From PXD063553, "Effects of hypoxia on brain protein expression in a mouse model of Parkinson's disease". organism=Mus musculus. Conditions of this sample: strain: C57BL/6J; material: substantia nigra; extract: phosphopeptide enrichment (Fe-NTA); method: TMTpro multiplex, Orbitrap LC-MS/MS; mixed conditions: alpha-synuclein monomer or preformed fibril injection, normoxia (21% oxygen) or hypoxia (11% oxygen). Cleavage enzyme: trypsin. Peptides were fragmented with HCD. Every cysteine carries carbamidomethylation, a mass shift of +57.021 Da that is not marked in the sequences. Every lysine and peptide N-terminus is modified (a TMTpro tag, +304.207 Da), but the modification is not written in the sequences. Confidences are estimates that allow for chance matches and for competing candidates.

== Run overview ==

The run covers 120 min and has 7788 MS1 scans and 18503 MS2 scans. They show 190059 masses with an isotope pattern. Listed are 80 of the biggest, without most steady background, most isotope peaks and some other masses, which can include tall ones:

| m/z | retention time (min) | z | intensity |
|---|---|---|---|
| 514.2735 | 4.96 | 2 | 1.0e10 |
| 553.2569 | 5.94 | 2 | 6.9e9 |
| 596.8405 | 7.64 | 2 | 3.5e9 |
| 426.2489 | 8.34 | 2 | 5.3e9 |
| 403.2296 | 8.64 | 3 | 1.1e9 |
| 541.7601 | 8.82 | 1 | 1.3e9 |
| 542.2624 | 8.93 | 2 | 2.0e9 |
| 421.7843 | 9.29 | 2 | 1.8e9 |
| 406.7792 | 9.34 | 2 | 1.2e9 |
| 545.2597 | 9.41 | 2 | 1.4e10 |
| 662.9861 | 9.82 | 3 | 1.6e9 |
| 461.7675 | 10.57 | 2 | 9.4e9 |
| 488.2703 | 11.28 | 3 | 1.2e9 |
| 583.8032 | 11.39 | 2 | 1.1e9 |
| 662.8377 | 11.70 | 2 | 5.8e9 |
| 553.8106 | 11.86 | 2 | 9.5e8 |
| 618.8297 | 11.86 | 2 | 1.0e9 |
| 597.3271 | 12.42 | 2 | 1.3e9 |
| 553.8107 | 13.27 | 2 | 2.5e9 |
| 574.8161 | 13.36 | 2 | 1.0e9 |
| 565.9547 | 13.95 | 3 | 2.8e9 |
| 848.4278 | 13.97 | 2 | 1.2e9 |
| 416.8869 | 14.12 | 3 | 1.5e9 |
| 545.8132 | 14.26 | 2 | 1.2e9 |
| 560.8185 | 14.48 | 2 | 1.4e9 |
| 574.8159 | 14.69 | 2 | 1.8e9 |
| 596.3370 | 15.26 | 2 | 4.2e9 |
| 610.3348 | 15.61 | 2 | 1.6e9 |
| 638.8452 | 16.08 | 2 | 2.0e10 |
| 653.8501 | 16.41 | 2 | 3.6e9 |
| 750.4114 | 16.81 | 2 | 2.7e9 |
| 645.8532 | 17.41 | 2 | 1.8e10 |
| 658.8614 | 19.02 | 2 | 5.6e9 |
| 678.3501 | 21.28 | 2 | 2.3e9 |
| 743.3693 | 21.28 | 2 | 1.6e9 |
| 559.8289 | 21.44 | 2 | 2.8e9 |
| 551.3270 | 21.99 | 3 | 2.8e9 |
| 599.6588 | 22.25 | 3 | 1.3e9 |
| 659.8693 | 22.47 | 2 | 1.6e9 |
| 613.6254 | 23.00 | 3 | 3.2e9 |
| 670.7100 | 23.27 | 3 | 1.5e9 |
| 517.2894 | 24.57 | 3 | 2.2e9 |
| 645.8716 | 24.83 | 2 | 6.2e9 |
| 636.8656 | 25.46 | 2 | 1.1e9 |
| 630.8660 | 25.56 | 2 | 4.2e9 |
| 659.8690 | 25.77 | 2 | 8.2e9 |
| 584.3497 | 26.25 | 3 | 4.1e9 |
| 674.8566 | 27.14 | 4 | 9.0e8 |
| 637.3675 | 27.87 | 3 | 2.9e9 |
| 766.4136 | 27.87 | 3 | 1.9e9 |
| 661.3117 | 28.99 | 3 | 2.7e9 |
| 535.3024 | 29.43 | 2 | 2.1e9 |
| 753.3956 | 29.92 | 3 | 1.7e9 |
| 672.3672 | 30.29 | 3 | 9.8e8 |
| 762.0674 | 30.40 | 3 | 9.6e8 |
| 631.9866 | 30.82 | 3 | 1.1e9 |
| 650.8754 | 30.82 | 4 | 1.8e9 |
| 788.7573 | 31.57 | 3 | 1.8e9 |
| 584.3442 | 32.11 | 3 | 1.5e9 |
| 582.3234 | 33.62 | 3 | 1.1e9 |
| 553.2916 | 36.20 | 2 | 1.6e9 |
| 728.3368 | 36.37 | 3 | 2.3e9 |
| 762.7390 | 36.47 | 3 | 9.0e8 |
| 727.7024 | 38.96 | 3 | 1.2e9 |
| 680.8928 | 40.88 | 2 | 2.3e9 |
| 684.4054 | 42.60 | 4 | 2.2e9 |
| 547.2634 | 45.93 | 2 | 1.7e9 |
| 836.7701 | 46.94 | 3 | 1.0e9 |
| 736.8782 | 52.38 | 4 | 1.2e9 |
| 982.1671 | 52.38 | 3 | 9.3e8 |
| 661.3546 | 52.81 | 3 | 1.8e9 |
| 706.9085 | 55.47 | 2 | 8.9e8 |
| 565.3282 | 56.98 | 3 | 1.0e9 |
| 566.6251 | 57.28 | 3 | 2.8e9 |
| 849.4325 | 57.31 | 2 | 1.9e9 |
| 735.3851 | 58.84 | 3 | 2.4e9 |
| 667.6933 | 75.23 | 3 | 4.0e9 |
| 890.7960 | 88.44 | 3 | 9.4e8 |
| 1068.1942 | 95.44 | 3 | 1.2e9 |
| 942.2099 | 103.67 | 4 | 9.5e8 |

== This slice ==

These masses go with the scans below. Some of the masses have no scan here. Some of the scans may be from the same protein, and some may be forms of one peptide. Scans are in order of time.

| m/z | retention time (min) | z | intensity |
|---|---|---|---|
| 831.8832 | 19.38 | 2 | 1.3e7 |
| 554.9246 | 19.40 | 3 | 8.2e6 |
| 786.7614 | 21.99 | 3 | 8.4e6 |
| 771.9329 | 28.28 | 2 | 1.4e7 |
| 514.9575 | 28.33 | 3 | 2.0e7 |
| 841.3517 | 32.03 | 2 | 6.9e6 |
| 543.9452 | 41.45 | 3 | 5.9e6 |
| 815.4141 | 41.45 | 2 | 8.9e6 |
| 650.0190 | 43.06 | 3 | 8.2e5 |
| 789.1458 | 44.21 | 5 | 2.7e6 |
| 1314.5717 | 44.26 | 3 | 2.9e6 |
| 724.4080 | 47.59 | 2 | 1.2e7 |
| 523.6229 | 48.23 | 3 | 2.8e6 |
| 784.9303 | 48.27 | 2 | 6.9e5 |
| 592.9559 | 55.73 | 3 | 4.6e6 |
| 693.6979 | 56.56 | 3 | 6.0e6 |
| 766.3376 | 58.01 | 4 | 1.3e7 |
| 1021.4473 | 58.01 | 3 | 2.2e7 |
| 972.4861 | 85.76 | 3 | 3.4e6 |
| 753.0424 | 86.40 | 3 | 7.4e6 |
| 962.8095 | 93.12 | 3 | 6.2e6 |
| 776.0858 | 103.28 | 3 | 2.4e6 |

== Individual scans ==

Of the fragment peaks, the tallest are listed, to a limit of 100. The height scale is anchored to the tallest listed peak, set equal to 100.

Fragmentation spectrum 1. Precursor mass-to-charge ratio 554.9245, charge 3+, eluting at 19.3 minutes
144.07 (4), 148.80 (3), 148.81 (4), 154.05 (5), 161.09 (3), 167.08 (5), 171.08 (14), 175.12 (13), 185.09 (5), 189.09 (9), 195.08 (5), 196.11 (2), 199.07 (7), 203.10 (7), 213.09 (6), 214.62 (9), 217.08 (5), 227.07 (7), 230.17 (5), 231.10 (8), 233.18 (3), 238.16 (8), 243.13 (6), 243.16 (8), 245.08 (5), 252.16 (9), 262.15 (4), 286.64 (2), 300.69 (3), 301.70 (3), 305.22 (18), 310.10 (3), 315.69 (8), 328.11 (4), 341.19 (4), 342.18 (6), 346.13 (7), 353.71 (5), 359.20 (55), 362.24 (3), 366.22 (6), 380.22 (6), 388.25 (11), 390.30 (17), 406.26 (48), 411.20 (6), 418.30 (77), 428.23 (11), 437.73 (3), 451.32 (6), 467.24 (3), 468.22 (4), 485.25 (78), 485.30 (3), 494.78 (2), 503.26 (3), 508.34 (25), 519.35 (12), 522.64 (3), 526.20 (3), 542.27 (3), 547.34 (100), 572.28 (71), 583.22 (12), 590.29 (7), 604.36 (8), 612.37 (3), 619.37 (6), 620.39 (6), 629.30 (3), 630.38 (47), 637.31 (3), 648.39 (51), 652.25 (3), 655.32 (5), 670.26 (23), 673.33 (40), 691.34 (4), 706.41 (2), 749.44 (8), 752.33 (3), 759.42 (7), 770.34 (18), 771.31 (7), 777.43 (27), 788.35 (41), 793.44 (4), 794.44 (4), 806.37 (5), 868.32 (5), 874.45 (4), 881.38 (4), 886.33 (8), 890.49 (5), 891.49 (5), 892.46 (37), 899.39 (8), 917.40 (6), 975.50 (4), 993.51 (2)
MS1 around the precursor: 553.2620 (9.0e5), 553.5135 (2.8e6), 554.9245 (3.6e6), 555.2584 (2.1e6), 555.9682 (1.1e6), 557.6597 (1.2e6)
Peak identities:
161.09 → int. TS-CO
167.08 → int. PS-H2O
171.08 → int. TS-H2O
175.12 → y1
185.09 → int. PS
189.09 → int. TS
199.07 → int. DT-H2O
203.10 → int. ET-CO
213.09 → int. ET-H2O
214.62 → y4-H3PO4++
217.08 → int. DT
227.07 → int. ED-H2O
231.10 → int. ET
243.13 → y5-H3PO4++
245.08 → int. ED
262.15 → y2
286.64 → y6-H3PO4++
305.22 → cleaved tag
328.11 → int. TED-H2O
341.19 → y3-H2O
342.18 → y3-NH3
346.13 → int. TED
359.20 → y3
390.30 → a1
418.30 → b1
428.23 → y4-H3PO4
485.25 → y5-H3PO4
519.35 → a2
526.20 → y4
547.34 → b2
572.28 → y6-H3PO4
583.22 → y5
620.39 → a3
630.38 → b3-H2O
648.39 → b3
652.25 → y6-H2O
670.26 → y6
673.33 → y7-H3PO4
749.44 → a4
759.42 → b4-H2O
771.31 → y7
777.43 → b4
788.35 → y8-H3PO4
868.32 → y8-H2O
874.45 → b5-H2O
886.33 → y8
892.46 → b5
917.40 → y9-H3PO4
975.50 → b6-H2O
993.51 → b6
Putative peptide: LETEDTSGS[Phospho]PSR, 99%

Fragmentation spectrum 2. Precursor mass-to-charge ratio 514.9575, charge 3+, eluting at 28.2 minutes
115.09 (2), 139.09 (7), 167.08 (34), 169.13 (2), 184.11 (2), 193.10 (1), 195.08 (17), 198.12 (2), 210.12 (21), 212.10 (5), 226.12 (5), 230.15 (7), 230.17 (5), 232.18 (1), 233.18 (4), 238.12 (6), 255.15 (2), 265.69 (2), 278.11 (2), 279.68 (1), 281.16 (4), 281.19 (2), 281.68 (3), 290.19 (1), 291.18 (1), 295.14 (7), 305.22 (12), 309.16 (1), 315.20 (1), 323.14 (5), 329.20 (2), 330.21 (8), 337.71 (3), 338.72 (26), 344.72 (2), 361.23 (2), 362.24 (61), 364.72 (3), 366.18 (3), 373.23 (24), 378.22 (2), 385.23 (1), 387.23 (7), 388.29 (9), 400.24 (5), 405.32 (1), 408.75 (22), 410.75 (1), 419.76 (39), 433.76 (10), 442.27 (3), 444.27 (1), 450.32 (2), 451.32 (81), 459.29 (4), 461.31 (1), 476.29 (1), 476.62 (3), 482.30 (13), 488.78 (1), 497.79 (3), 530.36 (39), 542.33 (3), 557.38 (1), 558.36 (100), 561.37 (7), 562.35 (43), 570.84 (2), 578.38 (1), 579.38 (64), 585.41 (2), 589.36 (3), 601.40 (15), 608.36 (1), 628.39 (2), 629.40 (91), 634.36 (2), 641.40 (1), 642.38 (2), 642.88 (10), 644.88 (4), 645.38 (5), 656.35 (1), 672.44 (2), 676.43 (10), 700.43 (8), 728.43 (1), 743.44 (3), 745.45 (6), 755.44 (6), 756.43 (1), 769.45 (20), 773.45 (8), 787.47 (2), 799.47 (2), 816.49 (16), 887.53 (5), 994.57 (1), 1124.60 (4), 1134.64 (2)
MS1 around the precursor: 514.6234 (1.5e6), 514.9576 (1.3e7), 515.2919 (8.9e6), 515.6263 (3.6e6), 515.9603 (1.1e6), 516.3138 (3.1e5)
Peak identities:
198.12 → int. PQ-CO
226.12 → int. PQ
281.68 → y2-NH3++
290.19 → y2++
305.22 → cleaved tag
330.21 → y3-NH3++
338.72 → y3++
362.24 → b1
373.23 → y4-H3PO4++
408.75 → y5-H3PO4++
444.27 → y6-H3PO4++
451.32 → y1
459.29 → b2
482.30 → p-H3PO4+++
530.36 → a3
542.33 → y8-H3PO4++
558.36 → b3
561.37 → y2-H2O
562.35 → y2-NH3
579.38 → y2
601.40 → a4
629.40 → b4
672.44 → a5
676.43 → y3
700.43 → b5
745.45 → y4-H3PO4
769.45 → b6-H3PO4
816.49 → y5-H3PO4
887.53 → y6-H3PO4
994.57 → b8-H3PO4
Putative peptide: GPVAAS[Phospho]PQK, 99%

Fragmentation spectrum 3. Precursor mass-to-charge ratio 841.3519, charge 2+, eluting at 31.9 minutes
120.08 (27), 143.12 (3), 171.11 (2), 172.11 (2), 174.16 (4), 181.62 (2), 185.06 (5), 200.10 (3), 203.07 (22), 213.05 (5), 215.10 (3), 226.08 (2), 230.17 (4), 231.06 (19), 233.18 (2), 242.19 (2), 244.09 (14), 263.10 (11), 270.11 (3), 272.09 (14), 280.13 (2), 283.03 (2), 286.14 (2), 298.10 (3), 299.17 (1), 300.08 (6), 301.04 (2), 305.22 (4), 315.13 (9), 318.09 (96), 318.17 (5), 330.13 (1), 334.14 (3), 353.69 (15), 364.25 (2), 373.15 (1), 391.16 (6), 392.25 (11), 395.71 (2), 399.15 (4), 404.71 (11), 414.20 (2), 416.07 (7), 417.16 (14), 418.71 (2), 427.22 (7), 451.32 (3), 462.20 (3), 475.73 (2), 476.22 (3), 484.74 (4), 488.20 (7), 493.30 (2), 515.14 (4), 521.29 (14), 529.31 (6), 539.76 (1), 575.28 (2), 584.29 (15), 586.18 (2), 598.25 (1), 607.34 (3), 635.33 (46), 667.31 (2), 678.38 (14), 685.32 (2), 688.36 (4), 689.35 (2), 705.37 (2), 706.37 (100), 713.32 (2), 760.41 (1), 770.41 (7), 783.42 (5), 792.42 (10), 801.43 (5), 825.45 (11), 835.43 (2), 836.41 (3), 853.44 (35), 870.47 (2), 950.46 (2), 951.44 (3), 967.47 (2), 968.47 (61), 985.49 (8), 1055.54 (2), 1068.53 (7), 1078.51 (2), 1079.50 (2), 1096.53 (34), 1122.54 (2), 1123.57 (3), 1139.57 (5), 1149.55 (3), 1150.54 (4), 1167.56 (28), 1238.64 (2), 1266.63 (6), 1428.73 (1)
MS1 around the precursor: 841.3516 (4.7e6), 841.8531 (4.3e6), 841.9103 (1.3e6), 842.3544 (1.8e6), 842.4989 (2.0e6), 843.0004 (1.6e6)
Peak identities:
120.08 → Imm-F
143.12 → int. AV-CO
171.11 → int. AV
172.11 → int. QA-CO
200.10 → int. QA
203.07 → y2-H3PO4
215.10 → int. VD
226.08 → int. EN-H2O
244.09 → int. EN
263.10 → int. FD
283.03 → y2-H2O
286.14 → int. AVD
299.17 → int. QAV
301.04 → y2
305.22 → cleaved tag
315.13 → int. ENA
318.09 → y3-H3PO4
334.14 → int. AFD
364.25 → a1
391.16 → int. FDQ
392.25 → b1
414.20 → int. DQAV
416.07 → y3
417.16 → y4-H3PO4
462.20 → int. ENAF
488.20 → y5-H3PO4
493.30 → a2
515.14 → y4
521.29 → b2
586.18 → y5
607.34 → a3
635.33 → b3
678.38 → a4
688.36 → b4-H2O
689.35 → b4-NH3
706.37 → b4
825.45 → a5
835.43 → b5-H2O
836.41 → b5-NH3
853.44 → b5
950.46 → b6-H2O
951.44 → b6-NH3
968.47 → b6
1068.53 → a7
1078.51 → b7-H2O
1079.50 → b7-NH3
1096.53 → b7
1139.57 → a8
1149.55 → b8-H2O
1150.54 → b8-NH3
1167.56 → b8
1238.64 → a9
1266.63 → b9
Putative peptide: SENAFDQAVDS[Phospho]D, 99%

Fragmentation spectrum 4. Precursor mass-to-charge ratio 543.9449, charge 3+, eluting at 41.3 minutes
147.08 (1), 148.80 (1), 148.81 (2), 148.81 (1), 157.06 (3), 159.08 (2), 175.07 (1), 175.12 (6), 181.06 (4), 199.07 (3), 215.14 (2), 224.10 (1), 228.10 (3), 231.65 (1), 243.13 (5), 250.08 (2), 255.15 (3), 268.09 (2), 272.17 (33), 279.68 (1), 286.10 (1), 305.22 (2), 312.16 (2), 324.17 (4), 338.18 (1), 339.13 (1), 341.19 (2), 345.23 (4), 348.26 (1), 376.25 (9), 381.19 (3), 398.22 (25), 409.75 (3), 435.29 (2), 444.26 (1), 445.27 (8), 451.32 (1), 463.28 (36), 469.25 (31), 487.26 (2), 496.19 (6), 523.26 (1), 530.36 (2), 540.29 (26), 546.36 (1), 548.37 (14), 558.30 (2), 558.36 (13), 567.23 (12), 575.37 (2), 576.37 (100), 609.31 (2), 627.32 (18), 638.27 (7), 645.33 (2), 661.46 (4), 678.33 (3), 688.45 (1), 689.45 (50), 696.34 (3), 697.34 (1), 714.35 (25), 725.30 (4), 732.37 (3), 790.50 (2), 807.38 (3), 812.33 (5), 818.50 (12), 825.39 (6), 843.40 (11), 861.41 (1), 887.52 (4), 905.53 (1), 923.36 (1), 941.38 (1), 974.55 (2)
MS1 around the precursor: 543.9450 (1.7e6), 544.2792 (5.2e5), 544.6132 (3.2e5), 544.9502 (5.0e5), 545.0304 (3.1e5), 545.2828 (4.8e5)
Peak identities:
147.08 → int. SS-CO
157.06 → int. SS-H2O
159.08 → int. SA
175.07 → int. SS
175.12 → y1
215.14 → int. LE-CO
243.13 → int. LE
255.15 → y2-NH3
272.17 → y2
305.22 → cleaved tag
341.19 → y3-H3PO4
348.26 → a1
376.25 → b1
398.22 → y4-H3PO4
435.29 → a2
445.27 → b2-H2O
463.28 → b2
469.25 → y5-H3PO4
496.19 → y4
540.29 → y6-H3PO4
548.37 → a3
558.36 → b3-H2O
567.23 → y5
576.37 → b3
627.32 → y7-H3PO4
638.27 → y6
661.46 → a4
689.45 → b4
714.35 → y8-H3PO4
725.30 → y7
790.50 → a5
812.33 → y8
818.50 → b5
843.40 → y9-H3PO4
887.52 → b6-H2O
905.53 → b6
923.36 → y9-H2O
941.38 → y9
974.55 → b7-H2O
Putative peptide: ASLLESSAAGS[Phospho]PR, 99%

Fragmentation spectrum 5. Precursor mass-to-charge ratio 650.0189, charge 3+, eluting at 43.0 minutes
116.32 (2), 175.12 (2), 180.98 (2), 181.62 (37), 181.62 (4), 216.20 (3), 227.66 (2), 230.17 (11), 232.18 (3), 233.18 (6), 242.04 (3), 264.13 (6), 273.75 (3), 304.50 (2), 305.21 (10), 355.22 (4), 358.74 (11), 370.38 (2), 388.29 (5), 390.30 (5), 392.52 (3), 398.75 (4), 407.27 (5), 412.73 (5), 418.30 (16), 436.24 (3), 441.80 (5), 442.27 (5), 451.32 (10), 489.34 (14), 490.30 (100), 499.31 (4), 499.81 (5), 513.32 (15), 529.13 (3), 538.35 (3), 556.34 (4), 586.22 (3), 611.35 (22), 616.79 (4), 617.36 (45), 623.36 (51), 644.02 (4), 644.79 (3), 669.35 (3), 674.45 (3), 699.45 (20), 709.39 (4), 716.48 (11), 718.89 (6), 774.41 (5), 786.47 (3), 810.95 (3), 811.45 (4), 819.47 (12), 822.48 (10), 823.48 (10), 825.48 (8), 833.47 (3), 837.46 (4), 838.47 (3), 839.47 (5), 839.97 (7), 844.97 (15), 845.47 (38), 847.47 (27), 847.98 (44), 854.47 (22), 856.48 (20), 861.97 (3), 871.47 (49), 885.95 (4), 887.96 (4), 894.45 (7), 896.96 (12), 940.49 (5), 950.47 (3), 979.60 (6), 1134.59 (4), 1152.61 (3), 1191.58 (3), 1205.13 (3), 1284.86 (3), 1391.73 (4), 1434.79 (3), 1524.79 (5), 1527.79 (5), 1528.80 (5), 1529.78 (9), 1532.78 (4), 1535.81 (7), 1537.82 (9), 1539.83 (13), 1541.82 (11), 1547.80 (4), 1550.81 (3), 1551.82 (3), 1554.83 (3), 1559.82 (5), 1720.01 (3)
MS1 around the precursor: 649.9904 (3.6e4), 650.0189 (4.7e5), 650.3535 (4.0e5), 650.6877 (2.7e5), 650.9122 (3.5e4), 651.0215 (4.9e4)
Peak identities:
305.21 → cleaved tag
358.74 → b4++
390.30 → a1
398.75 → b5-NH3++
407.27 → b5++
418.30 → b1
436.24 → y4++
451.32 → y1
489.34 → b2
490.30 → b7-H3PO4++
611.35 → y2
616.79 → y7++
617.36 → p-H3PO4+++
644.02 → p-H2O+++
669.35 → b9++
699.45 → b4-NH3
716.48 → b4
774.41 → y3
871.47 → y4
940.49 → y5-H3PO4
979.60 → b7-H3PO4
1134.59 → y7-H3PO4
Putative peptide: LAARPPS[Phospho]PYCK, 99%

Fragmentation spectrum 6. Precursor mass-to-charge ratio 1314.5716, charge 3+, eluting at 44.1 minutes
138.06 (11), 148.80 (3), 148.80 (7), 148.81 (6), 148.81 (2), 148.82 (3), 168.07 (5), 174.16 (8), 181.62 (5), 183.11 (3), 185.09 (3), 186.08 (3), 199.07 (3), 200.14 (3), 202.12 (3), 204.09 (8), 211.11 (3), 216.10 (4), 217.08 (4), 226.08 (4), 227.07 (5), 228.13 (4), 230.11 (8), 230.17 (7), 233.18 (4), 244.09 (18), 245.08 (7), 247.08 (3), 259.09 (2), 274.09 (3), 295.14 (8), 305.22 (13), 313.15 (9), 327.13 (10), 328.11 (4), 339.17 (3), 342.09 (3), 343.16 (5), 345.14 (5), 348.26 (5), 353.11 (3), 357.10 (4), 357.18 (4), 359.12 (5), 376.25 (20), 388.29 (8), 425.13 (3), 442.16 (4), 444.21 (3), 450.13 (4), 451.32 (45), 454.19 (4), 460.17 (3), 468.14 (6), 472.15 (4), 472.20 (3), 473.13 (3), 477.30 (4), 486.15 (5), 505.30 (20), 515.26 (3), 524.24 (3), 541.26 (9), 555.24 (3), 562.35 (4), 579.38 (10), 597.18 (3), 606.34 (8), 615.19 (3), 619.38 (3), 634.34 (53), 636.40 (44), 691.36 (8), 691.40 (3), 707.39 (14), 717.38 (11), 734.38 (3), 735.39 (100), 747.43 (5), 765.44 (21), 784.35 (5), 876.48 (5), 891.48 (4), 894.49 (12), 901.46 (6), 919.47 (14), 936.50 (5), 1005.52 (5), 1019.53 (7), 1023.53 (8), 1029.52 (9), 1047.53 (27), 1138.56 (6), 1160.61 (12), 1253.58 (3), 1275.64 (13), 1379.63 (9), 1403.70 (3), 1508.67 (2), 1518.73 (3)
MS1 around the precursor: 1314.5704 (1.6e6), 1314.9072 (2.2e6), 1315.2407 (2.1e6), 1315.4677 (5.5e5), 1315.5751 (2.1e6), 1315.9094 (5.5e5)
Peak identities:
185.09 → int. PS
199.07 → int. DT-H2O
200.14 → int. QV-CO
202.12 → int. TQ-CO
216.10 → int. SQ
217.08 → int. DT
227.07 → int. DE-H2O
228.13 → int. QV
230.11 → int. TQ
244.09 → int. DQ
245.08 → int. DE
247.08 → int. DM
259.09 → int. EE
295.14 → int. PSQ-H2O
305.22 → cleaved tag
313.15 → int. PSQ
327.13 → int. QDT-H2O
343.16 → int. VQD
345.14 → int. QDT
348.26 → a1
357.18 → int. QLD
359.12 → int. DQD
376.25 → b1
444.21 → int. SQLD
451.32 → y1
460.17 → int. DQDT
472.20 → int. LDQD
477.30 → a2
505.30 → b2
541.26 → int. PSQLD
562.35 → y2-NH3
579.38 → y2
606.34 → a3
619.38 → y3-NH3
634.34 → b3
636.40 → y3
707.39 → a4
717.38 → b4-H2O
735.39 → b4
747.43 → y4-H2O
765.44 → y4
876.48 → y5-H2O
891.48 → a6
894.49 → y5
901.46 → b6-H2O
919.47 → b6
1005.52 → y6-H2O
1019.53 → a7
1023.53 → y6
1029.52 → b7-H2O
1047.53 → b7
1138.56 → y7
1160.61 → b8
1253.58 → y8
1275.64 → b9
1379.63 → y10-H3PO4
1403.70 → b10
1508.67 → y11-H3PO4
1518.73 → b11
Putative peptide: AEETPSQLDQDTQVQDMDEGS[Phospho]DDEEEGQK, 95%

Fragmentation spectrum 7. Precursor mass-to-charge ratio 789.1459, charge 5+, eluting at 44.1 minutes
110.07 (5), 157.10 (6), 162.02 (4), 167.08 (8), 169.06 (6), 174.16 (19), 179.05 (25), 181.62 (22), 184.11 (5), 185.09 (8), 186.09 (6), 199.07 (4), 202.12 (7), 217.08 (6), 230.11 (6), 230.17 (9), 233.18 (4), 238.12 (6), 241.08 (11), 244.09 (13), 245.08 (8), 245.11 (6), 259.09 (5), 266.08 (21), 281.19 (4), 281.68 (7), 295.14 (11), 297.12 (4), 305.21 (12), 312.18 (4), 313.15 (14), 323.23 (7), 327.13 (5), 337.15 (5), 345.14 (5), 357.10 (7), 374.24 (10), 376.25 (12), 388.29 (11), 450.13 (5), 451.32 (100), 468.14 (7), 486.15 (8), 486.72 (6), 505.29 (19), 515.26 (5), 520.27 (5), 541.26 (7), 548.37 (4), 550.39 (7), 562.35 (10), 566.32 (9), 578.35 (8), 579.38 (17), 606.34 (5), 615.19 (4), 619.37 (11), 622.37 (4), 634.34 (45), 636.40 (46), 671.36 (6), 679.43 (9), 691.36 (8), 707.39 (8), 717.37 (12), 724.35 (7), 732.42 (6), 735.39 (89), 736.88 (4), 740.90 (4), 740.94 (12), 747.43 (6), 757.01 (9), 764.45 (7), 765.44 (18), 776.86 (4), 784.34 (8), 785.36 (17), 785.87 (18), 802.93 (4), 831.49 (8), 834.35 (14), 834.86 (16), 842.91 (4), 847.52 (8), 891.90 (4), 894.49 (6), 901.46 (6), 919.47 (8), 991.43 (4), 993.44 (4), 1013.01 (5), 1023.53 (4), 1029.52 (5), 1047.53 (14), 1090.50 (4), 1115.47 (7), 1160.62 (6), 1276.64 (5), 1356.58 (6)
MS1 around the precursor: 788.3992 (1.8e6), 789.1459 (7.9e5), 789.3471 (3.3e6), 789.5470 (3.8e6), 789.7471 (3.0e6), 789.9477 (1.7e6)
Same neutral mass as scan 6, in a different charge state and at about the same time. The peaks in common include scan 6's b7, b8, y1, y2, y3, y4, y5 and y6.
Peak identities:
157.10 → int. PS-CO
167.08 → int. PS-H2O
185.09 → int. PS
186.09 → int. GQ
199.07 → int. DT-H2O
202.12 → int. TQ-CO
217.08 → int. DT
230.11 → int. TQ
241.08 → int. EE-H2O
244.09 → int. DQ
245.08 → int. DE
259.09 → int. EE
281.68 → y2-NH3++
295.14 → int. PSQ-H2O
305.21 → cleaved tag
313.15 → int. PSQ
327.13 → int. QDT-H2O
345.14 → int. QDT
376.25 → b1
451.32 → y1
505.29 → b2
541.26 → int. PSQLD
562.35 → y2-NH3
579.38 → y2
606.34 → a3
619.37 → y3-NH3
634.34 → b3
636.40 → y3
707.39 → a4
717.37 → b4-H2O
735.39 → b4
747.43 → y4-H2O
765.44 → y4
894.49 → y5
901.46 → b6-H2O
919.47 → b6
1023.53 → y6
1029.52 → b7-H2O
1047.53 → b7
1160.62 → b8
Putative peptide: AEETPSQLDQDTQVQDMDEGS[Phospho]DDEEEGQK, 55%; or AEETPSQLDQDT[Phospho]QVQDMDEGSDDEEEGQK, 35%

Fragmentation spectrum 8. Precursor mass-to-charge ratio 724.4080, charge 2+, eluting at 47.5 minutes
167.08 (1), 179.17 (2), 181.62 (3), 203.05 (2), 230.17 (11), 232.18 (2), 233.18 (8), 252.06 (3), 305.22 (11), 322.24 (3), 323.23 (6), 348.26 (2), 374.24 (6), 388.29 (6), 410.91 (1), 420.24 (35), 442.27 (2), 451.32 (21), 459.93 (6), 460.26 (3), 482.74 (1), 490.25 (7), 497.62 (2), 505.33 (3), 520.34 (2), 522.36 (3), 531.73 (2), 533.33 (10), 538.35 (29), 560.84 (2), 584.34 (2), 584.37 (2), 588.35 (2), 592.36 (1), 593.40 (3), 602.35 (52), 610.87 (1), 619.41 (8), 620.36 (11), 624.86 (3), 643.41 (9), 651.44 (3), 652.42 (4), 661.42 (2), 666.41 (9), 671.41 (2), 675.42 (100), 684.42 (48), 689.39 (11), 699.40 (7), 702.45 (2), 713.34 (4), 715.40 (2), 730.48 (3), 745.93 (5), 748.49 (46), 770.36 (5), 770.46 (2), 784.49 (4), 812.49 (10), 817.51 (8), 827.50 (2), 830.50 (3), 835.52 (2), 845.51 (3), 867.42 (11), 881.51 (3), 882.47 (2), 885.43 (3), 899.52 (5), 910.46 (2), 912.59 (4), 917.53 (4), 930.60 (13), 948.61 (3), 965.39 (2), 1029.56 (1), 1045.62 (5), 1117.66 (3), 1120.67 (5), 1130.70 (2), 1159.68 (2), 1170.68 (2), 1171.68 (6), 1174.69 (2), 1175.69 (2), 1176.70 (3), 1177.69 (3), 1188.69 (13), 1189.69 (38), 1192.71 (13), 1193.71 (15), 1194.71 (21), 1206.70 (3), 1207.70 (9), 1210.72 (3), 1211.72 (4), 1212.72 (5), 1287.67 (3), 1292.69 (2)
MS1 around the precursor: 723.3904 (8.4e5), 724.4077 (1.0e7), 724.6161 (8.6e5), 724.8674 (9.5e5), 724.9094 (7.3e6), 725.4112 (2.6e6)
Peak identities:
305.22 → cleaved tag
420.24 → b1
451.32 → y1
505.33 → a2
520.34 → y2-H2O
533.33 → b2
538.35 → y2
602.35 → b3-H3PO4
651.44 → y3
675.42 → p-H3PO4++
699.40 → b4-H3PO4
715.40 → p-H2O++
730.48 → y4-H2O
748.49 → y4
812.49 → b5-H3PO4
817.51 → y5-H3PO4
882.47 → a5
899.52 → b6-H3PO4
910.46 → b5
930.60 → y6-H3PO4
Putative peptide: DLS[Phospho]PISK, 99%

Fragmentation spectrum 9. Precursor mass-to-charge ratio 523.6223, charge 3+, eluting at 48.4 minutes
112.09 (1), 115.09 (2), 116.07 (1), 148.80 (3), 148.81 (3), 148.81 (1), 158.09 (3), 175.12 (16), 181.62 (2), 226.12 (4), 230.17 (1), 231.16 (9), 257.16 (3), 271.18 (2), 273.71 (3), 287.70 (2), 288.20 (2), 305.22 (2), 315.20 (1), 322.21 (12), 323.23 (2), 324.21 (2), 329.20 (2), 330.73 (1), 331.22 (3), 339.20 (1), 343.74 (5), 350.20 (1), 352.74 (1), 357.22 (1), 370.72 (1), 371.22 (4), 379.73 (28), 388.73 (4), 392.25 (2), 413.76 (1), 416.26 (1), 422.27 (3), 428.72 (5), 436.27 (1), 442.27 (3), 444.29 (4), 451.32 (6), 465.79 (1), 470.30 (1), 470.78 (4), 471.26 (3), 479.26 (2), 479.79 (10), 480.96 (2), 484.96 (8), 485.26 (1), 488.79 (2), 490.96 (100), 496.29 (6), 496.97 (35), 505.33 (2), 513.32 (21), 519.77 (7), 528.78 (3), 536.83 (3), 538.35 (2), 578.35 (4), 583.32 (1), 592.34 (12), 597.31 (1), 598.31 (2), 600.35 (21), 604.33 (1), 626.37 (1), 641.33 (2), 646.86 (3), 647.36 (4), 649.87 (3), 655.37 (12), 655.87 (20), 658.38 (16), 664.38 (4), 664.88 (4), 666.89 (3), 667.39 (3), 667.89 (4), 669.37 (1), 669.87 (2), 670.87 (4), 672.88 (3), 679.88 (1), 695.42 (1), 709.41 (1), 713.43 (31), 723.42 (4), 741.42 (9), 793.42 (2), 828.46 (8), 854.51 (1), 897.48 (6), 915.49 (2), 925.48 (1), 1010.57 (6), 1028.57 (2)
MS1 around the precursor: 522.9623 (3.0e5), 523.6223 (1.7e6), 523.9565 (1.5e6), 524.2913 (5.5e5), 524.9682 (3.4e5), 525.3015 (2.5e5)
Peak identities:
112.09 → Imm-R-NH3
158.09 → y1-NH3
175.12 → y1
226.12 → int. PQ
231.16 → b1++
257.16 → y4++
271.18 → y2-NH3
287.70 → b2++
288.20 → y2
305.22 → cleaved tag
322.21 → b3-H3PO4++
339.20 → int. PQL
357.22 → y6++
379.73 → b4-H3PO4++
416.26 → y3
428.72 → b4++
436.27 → b5-H3PO4++
479.79 → b6-H3PO4++
485.26 → b5++
490.96 → p-H3PO4+++
496.29 → y4-NH3
513.32 → y4
519.77 → b6-H2O++
528.78 → b6++
583.32 → y5-NH3
592.34 → b8-H3PO4++
600.35 → y5
641.33 → b8++
695.42 → y6-H2O
713.43 → y6
828.46 → y7
897.48 → y8-H3PO4
1010.57 → y9-H3PO4
Putative peptide: RLS[Phospho]DISPQLR, 99%

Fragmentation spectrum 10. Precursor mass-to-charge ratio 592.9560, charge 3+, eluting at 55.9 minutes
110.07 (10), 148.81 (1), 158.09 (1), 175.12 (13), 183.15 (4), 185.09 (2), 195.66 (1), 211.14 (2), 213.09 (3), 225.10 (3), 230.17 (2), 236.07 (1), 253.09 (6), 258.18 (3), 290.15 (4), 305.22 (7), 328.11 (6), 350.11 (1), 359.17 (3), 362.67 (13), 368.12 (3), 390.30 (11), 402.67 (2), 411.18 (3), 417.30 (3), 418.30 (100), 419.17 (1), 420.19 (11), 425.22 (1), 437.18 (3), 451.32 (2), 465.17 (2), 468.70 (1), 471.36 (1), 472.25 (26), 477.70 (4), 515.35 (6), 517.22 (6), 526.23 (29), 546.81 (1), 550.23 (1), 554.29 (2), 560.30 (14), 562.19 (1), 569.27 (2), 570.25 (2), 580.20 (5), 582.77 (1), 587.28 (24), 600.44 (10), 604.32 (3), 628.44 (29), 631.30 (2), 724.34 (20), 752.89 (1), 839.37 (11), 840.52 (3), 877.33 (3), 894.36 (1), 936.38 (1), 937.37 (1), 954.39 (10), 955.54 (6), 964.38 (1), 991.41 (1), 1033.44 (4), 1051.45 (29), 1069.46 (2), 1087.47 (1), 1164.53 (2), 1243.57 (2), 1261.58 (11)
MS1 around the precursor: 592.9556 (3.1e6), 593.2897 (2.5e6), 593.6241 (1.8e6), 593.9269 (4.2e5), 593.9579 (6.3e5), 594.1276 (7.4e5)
Peak identities:
110.07 → Imm-H
158.09 → y1-NH3
175.12 → y1
183.15 → int. PL-CO
185.09 → int. PD-CO
211.14 → int. PL
213.09 → int. PD
225.10 → int. DH-CO
253.09 → int. DH
290.15 → y2
305.22 → cleaved tag
328.11 → int. PDD
359.17 → y3-H3PO4
362.67 → y6-H3PO4++
368.12 → int. DDH
390.30 → a1
418.30 → b1
420.19 → y7-H3PO4++
465.17 → int. PDDH
472.25 → y4-H3PO4
477.70 → y8-H3PO4++
515.35 → b2
526.23 → y9-H3PO4++
546.81 → b7++
560.30 → p-H3PO4+++
580.20 → int. PDDHD
582.77 → y10-H3PO4++
587.28 → p-NH3+++
600.44 → a3
604.32 → b8++
628.44 → b3
631.30 → y11-H3PO4++
724.34 → y6-H3PO4
752.89 → b11-H3PO4++
839.37 → y7-H3PO4
840.52 → b5
954.39 → y8-H3PO4
955.54 → b6
1051.45 → y9-H3PO4
1164.53 → y10-H3PO4
1261.58 → y11-H3PO4
Putative peptide: LPLPDDHDLS[Phospho]DR, 99%

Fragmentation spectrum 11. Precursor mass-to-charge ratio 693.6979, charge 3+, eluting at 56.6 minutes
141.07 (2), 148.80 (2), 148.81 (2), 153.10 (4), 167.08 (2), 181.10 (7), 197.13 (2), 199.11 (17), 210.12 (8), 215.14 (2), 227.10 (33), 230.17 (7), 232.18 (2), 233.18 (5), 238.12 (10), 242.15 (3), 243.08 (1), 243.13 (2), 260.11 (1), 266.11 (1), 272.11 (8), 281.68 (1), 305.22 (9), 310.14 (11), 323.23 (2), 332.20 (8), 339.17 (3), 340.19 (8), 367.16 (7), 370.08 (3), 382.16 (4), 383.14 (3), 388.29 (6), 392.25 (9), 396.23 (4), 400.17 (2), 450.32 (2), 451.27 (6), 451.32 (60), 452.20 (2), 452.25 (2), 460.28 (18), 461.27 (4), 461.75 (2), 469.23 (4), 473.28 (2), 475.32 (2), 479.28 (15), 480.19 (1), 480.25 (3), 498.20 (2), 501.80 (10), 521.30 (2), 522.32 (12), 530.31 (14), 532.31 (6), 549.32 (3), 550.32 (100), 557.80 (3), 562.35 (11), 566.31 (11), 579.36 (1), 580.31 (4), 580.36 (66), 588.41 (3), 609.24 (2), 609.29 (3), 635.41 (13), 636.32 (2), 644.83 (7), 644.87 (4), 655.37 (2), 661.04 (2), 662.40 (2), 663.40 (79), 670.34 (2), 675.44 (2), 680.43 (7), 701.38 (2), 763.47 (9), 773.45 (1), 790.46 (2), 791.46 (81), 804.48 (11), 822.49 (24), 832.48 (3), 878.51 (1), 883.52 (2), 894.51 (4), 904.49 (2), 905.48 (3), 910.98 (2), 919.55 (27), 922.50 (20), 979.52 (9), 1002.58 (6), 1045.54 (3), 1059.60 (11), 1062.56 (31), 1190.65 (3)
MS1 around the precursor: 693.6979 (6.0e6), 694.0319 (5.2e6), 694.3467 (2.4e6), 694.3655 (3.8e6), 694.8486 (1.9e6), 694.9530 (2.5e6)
Peak identities:
199.11 → int. PE-CO
215.14 → int. EL-CO
227.10 → int. PE
242.15 → int. IQ
243.13 → int. EL
260.11 → int. QM
281.68 → y2-H2O++
305.22 → cleaved tag
340.19 → int. PEL
370.08 → int. MGT[Phospho]
392.25 → b1
451.27 → y5-H2O++
451.32 → y1
460.28 → y5++
461.27 → b2-H2O
469.23 → int. PELE
479.28 → b2
501.80 → y6-H3PO4++
522.32 → a3
530.31 → y7-H3PO4++
532.31 → b3-H2O
550.32 → b3
562.35 → y2-H2O
580.36 → y2
635.41 → a4
661.04 → p-H3PO4+++
663.40 → b4
675.44 → y3-H2O
763.47 → a5
773.45 → b5-H2O
791.46 → b5
804.48 → y4-H2O
822.49 → y4
894.51 → a6
904.49 → b6-H2O
905.48 → b6-NH3
919.55 → y5
922.50 → b6
979.52 → b7
1002.58 → y6-H3PO4
1059.60 → y7-H3PO4
1062.56 → b8-H3PO4
1190.65 → y8-H3PO4
Putative peptide: SSAIQMGT[Phospho]PELEK, 99%

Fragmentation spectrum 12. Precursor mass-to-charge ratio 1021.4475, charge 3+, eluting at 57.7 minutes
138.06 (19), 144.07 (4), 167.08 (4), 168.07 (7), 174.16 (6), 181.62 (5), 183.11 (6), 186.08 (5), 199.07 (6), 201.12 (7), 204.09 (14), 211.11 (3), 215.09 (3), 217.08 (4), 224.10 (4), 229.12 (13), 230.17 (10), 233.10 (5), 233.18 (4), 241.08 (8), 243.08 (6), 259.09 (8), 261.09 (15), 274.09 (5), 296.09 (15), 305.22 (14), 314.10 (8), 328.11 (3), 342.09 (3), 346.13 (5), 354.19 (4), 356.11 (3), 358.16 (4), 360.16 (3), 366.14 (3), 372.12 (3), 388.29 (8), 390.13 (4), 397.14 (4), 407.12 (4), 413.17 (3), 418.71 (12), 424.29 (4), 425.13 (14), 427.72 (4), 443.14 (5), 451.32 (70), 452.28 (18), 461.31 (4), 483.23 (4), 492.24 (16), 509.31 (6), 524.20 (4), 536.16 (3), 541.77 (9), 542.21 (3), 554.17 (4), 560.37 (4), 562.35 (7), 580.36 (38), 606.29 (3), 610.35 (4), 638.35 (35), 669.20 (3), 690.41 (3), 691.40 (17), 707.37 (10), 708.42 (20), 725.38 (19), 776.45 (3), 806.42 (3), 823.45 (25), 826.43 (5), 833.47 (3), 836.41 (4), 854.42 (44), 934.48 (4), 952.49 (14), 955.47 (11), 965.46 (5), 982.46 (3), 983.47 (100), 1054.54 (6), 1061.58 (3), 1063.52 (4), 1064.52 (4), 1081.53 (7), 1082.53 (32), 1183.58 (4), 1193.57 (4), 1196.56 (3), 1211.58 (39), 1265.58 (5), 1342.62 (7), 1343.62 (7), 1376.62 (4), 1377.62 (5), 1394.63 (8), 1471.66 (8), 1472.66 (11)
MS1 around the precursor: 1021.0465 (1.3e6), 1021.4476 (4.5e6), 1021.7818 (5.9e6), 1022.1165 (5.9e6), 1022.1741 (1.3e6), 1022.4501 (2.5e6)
Peak identities:
199.07 → int. ES-H2O
201.12 → int. EV-CO
211.11 → int. EV-H2O
217.08 → int. ES
229.12 → int. EV
233.10 → int. EM-CO
241.08 → int. EE-H2O
243.08 → int. EM-H2O
259.09 → int. EE
261.09 → int. EM
305.22 → cleaved tag
328.11 → int. ESE-H2O
346.13 → int. ESE
358.16 → int. EEV
360.16 → int. VEM
372.12 → int. EME-H2O
390.13 → int. EME
424.29 → a1
451.32 → y1
452.28 → b1
509.31 → b2
562.35 → y2-H2O
580.36 → y2
610.35 → a3
638.35 → b3
690.41 → y3-H2O
691.40 → y3-NH3
707.37 → b4-H2O
708.42 → y3
725.38 → b4
806.42 → y4-NH3
823.45 → y4
826.43 → a5
836.41 → b5-H2O
854.42 → b5
934.48 → y5-H2O
952.49 → y5
955.47 → a6
965.46 → b6-H2O
983.47 → b6
1054.54 → a7
1063.52 → y6-H2O
1064.52 → b7-H2O
1081.53 → y6
1082.53 → b7
1183.58 → a8
1193.57 → b8-H2O
1196.56 → y7
1211.58 → b8
1265.58 → y8-H3PO4
1342.62 → b9
1343.62 → b9 13C
1394.63 → y9-H3PO4
1471.66 → b10
1472.66 → b10 13C
Putative peptide: FGESEEVEMEVES[Phospho]DEEDQEK, 99%

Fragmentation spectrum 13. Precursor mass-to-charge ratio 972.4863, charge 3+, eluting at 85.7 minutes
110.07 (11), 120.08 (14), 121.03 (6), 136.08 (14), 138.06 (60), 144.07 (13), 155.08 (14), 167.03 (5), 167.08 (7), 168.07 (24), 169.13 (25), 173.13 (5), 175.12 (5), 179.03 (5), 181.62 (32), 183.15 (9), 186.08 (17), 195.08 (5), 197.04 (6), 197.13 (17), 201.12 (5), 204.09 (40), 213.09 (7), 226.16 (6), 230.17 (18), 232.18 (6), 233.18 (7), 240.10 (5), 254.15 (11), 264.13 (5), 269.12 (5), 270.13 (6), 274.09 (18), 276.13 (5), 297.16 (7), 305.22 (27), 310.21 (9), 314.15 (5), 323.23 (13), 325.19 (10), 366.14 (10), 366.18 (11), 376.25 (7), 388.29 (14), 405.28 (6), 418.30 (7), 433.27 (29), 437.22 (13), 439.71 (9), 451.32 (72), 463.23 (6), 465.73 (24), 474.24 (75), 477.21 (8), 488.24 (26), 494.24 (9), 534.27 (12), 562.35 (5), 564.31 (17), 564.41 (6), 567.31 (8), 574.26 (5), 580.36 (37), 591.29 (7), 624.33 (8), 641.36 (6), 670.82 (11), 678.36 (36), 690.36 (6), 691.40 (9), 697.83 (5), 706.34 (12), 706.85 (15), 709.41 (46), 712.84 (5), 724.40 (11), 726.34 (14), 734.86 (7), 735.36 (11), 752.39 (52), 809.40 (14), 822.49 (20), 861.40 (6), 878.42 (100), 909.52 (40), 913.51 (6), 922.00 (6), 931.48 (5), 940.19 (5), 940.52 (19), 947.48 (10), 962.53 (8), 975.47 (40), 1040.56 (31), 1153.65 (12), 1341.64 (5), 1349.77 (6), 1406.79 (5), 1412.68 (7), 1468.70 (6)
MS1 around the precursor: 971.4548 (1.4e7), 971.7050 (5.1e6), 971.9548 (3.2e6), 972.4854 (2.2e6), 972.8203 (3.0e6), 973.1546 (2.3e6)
Peak identities:
254.15 → int. GPV
269.12 → int. PGN
305.22 → cleaved tag
310.21 → int. PVI
325.19 → int. AGPV
366.18 → int. PPGN
405.28 → a1
433.27 → b1
437.22 → int. PPGNA
451.32 → y1
463.23 → int. PPPGN
494.24 → int. PPGNAG
534.27 → int. PPPGNA
562.35 → y2-H2O
564.31 → b2
580.36 → y2
678.36 → b3
691.40 → y3-H2O
709.41 → y3
809.40 → b4
822.49 → y4
878.42 → b5-H3PO4
909.52 → y5
922.00 → y15++
975.47 → b6-H3PO4
1040.56 → y6
1153.65 → y7
1349.77 → y9
1406.79 → y10
1468.70 → b12-H3PO4
Putative peptide: QMNMS[Phospho]PPPGNAGPVIMSLEEK, 99%

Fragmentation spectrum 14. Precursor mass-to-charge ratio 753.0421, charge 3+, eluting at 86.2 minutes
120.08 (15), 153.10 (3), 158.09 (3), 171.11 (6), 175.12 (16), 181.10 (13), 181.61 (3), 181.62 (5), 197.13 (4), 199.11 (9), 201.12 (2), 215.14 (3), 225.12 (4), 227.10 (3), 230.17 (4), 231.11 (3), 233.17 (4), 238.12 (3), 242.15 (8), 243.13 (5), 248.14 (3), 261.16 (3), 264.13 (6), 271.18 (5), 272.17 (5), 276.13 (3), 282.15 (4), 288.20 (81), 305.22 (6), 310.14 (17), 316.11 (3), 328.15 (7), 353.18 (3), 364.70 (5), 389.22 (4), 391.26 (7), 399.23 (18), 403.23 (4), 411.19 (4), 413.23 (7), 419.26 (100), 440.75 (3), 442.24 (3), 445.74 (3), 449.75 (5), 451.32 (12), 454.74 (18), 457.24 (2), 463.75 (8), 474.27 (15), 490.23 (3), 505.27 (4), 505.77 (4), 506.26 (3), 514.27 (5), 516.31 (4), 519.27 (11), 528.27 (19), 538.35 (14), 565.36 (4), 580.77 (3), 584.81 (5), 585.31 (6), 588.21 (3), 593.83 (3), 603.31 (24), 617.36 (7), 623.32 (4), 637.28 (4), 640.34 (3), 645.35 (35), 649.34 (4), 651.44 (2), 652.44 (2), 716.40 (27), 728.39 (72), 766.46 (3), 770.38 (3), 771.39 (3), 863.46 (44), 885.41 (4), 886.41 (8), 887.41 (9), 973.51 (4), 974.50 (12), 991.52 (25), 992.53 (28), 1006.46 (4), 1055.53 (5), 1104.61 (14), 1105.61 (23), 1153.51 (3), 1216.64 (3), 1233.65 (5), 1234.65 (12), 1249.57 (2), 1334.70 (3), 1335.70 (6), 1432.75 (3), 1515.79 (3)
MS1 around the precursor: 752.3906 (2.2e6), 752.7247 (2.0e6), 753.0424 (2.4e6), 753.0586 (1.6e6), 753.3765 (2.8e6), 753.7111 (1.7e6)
Peak identities:
120.08 → Imm-F
158.09 → y1-NH3
171.11 → int. PT-CO
175.12 → y1
181.10 → int. PT-H2O
199.11 → int. PT
215.14 → int. EL-CO
225.12 → int. EL-H2O
227.10 → int. PE
233.17 → int. FI-CO
242.15 → int. LQ
243.13 → int. EL
248.14 → int. QF-CO
261.16 → int. FI
271.18 → y2-NH3
276.13 → int. QF
288.20 → y2
305.22 → cleaved tag
310.14 → int. PTE-H2O
316.11 → int. EAD
328.15 → int. PTE
389.22 → int. LQF
391.26 → a1
403.23 → y3
419.26 → b1
457.24 → y4-NH3
474.27 → y4
516.31 → b2
603.31 → y5
617.36 → a3
645.35 → b3
716.40 → y6
728.39 → b4-H3PO4
863.46 → y7
973.51 → y8-H2O
974.50 → y8-NH3
991.52 → y8
992.53 → y8 13C
1006.46 → b6-H2O
1055.53 → b7-H3PO4
1104.61 → y9
1153.51 → b7
1233.65 → y10
1249.57 → b8-NH3
1334.70 → y11
Putative peptide: NPET[Phospho]PTELQFIEADLR, 99%
Likely also present: TCGFDFSGALEDISK/3 at m/z 752.39, with y1 451.32, y2 538.35, b3 623.32, y3 651.44, y4 766.46, b4 770.38, b5 885.41

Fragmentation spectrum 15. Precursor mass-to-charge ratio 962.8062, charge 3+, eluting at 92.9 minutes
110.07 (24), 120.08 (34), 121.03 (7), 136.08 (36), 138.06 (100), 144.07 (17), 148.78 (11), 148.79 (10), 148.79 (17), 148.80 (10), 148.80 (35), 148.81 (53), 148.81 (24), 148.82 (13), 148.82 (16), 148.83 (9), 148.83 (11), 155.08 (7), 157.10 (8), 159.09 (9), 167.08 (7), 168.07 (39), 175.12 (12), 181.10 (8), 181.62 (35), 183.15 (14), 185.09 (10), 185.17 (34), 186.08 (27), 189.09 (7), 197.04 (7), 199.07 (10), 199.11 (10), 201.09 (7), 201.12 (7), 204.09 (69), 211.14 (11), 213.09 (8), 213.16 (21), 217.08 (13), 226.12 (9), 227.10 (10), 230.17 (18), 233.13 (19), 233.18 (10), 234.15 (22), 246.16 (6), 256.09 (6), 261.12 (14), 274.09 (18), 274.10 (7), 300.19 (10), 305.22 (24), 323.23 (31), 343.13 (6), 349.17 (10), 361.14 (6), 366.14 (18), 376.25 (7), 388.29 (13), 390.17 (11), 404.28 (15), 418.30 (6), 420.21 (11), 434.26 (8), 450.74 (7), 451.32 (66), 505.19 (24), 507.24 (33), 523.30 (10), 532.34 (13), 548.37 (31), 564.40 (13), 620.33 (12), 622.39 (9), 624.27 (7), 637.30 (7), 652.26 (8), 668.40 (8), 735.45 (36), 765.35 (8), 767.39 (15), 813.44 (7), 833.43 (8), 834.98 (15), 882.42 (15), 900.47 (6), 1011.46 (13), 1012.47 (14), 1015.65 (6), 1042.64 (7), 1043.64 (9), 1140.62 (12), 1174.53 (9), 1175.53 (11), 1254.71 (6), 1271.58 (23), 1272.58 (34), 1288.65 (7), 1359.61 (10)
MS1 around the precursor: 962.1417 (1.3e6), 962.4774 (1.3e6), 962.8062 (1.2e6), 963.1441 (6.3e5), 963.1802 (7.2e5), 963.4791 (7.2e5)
Peak identities: nothing assigned
Putative peptide: unknown

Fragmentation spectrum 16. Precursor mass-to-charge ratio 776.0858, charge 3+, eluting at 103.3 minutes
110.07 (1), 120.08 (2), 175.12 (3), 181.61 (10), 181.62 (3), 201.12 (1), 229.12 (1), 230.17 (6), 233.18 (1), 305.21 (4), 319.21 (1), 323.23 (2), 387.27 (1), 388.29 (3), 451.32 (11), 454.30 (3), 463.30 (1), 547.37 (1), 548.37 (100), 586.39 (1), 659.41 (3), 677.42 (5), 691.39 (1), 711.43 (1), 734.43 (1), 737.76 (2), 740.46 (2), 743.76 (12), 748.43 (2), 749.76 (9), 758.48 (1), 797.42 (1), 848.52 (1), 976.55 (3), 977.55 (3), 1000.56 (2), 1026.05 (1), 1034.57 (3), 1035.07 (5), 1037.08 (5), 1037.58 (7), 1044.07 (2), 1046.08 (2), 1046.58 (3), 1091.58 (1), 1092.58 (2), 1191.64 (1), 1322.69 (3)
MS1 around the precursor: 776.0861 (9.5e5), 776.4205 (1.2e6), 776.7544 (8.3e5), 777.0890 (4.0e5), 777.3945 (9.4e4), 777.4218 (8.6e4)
Peak identities:
120.08 → Imm-F
175.12 → y1
305.21 → cleaved tag
387.27 → y3
454.30 → b3-H3PO4++
691.39 → b7-H3PO4++
734.43 → y6
976.55 → y8
977.55 → y8 13C
1091.58 → y9
Putative peptide: S[Phospho]KTMVDELFAEIVR, 55%; or SKT[Phospho]MVDELFAEIVR, 35%

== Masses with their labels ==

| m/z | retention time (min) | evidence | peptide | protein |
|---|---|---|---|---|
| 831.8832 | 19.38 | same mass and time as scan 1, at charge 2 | LETEDTSGS[Phospho]PSR | Lmnb2 |
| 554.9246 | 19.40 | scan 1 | LETEDTSGS[Phospho]PSR | Lmnb2 |
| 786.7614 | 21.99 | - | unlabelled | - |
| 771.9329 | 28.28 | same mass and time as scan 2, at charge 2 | GPVAAS[Phospho]PQK | Akap5 |
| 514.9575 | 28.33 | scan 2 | GPVAAS[Phospho]PQK | Akap5 |
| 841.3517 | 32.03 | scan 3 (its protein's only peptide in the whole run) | SENAFDQAVDS[Phospho]D | Entpd3 (rests on one peptide) |
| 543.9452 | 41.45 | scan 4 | ASLLESSAAGS[Phospho]PR | Akap5 |
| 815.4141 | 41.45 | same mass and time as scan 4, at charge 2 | ASLLESSAAGS[Phospho]PR | Akap5 |
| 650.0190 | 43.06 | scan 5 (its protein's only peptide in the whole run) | LAARPPS[Phospho]PYCK | Fbrsl1 (rests on one peptide) |
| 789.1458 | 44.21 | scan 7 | AEETPSQLDQDTQVQDMDEGS[Phospho]DDEEEGQK (site uncertain) | Sf3a1 |
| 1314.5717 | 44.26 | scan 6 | AEETPSQLDQDTQVQDMDEGS[Phospho]DDEEEGQK | Sf3a1 |
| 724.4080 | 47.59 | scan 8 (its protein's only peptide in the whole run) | DLS[Phospho]PISK | Cacng3 (rests on one peptide) |
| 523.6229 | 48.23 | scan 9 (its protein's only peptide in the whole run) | RLS[Phospho]DISPQLR | Slc35f3 (rests on one peptide) |
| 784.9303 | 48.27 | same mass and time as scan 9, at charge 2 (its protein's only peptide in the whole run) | RLS[Phospho]DISPQLR | Slc35f3 (rests on one peptide) |
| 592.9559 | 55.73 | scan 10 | LPLPDDHDLS[Phospho]DR | Syne1 |
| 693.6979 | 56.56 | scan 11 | SSAIQMGT[Phospho]PELEK | Akap5 |
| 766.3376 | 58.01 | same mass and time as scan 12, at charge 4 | FGESEEVEMEVES[Phospho]DEEDQEK | Sf3a1 |
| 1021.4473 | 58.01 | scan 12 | FGESEEVEMEVES[Phospho]DEEDQEK | Sf3a1 |
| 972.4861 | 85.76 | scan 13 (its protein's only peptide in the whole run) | QMNMS[Phospho]PPPGNAGPVIMSLEEK | Pabpn1 (rests on one peptide) |
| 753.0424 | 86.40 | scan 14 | NPET[Phospho]PTELQFIEADLR | Syne1 |
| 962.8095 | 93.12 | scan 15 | unlabelled | - |
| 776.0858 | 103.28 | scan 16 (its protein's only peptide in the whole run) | S[Phospho]KTMVDELFAEIVR (site uncertain) | Rap2a (rests on one peptide) |

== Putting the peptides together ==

- Scans 2, 4 and 11: 3 peptides of A-kinase anchor protein 5 (Akap5, D3YVF0). These scans cover residues 17-25, 213-225 and 241-253 of its 745 residues.
- Scans 6, 7 and 12: 2 peptides of Splicing factor 3A subunit 1 (Sf3a1, Q8K4Z5). These scans cover residues 317-365 of its 791 residues.
- Scans 10 and 14: 2 peptides of Nesprin-1 (Syne1, A0A1L1STC6). These scans cover residues 2255-2270 and 8195-8206 of its 8799 residues.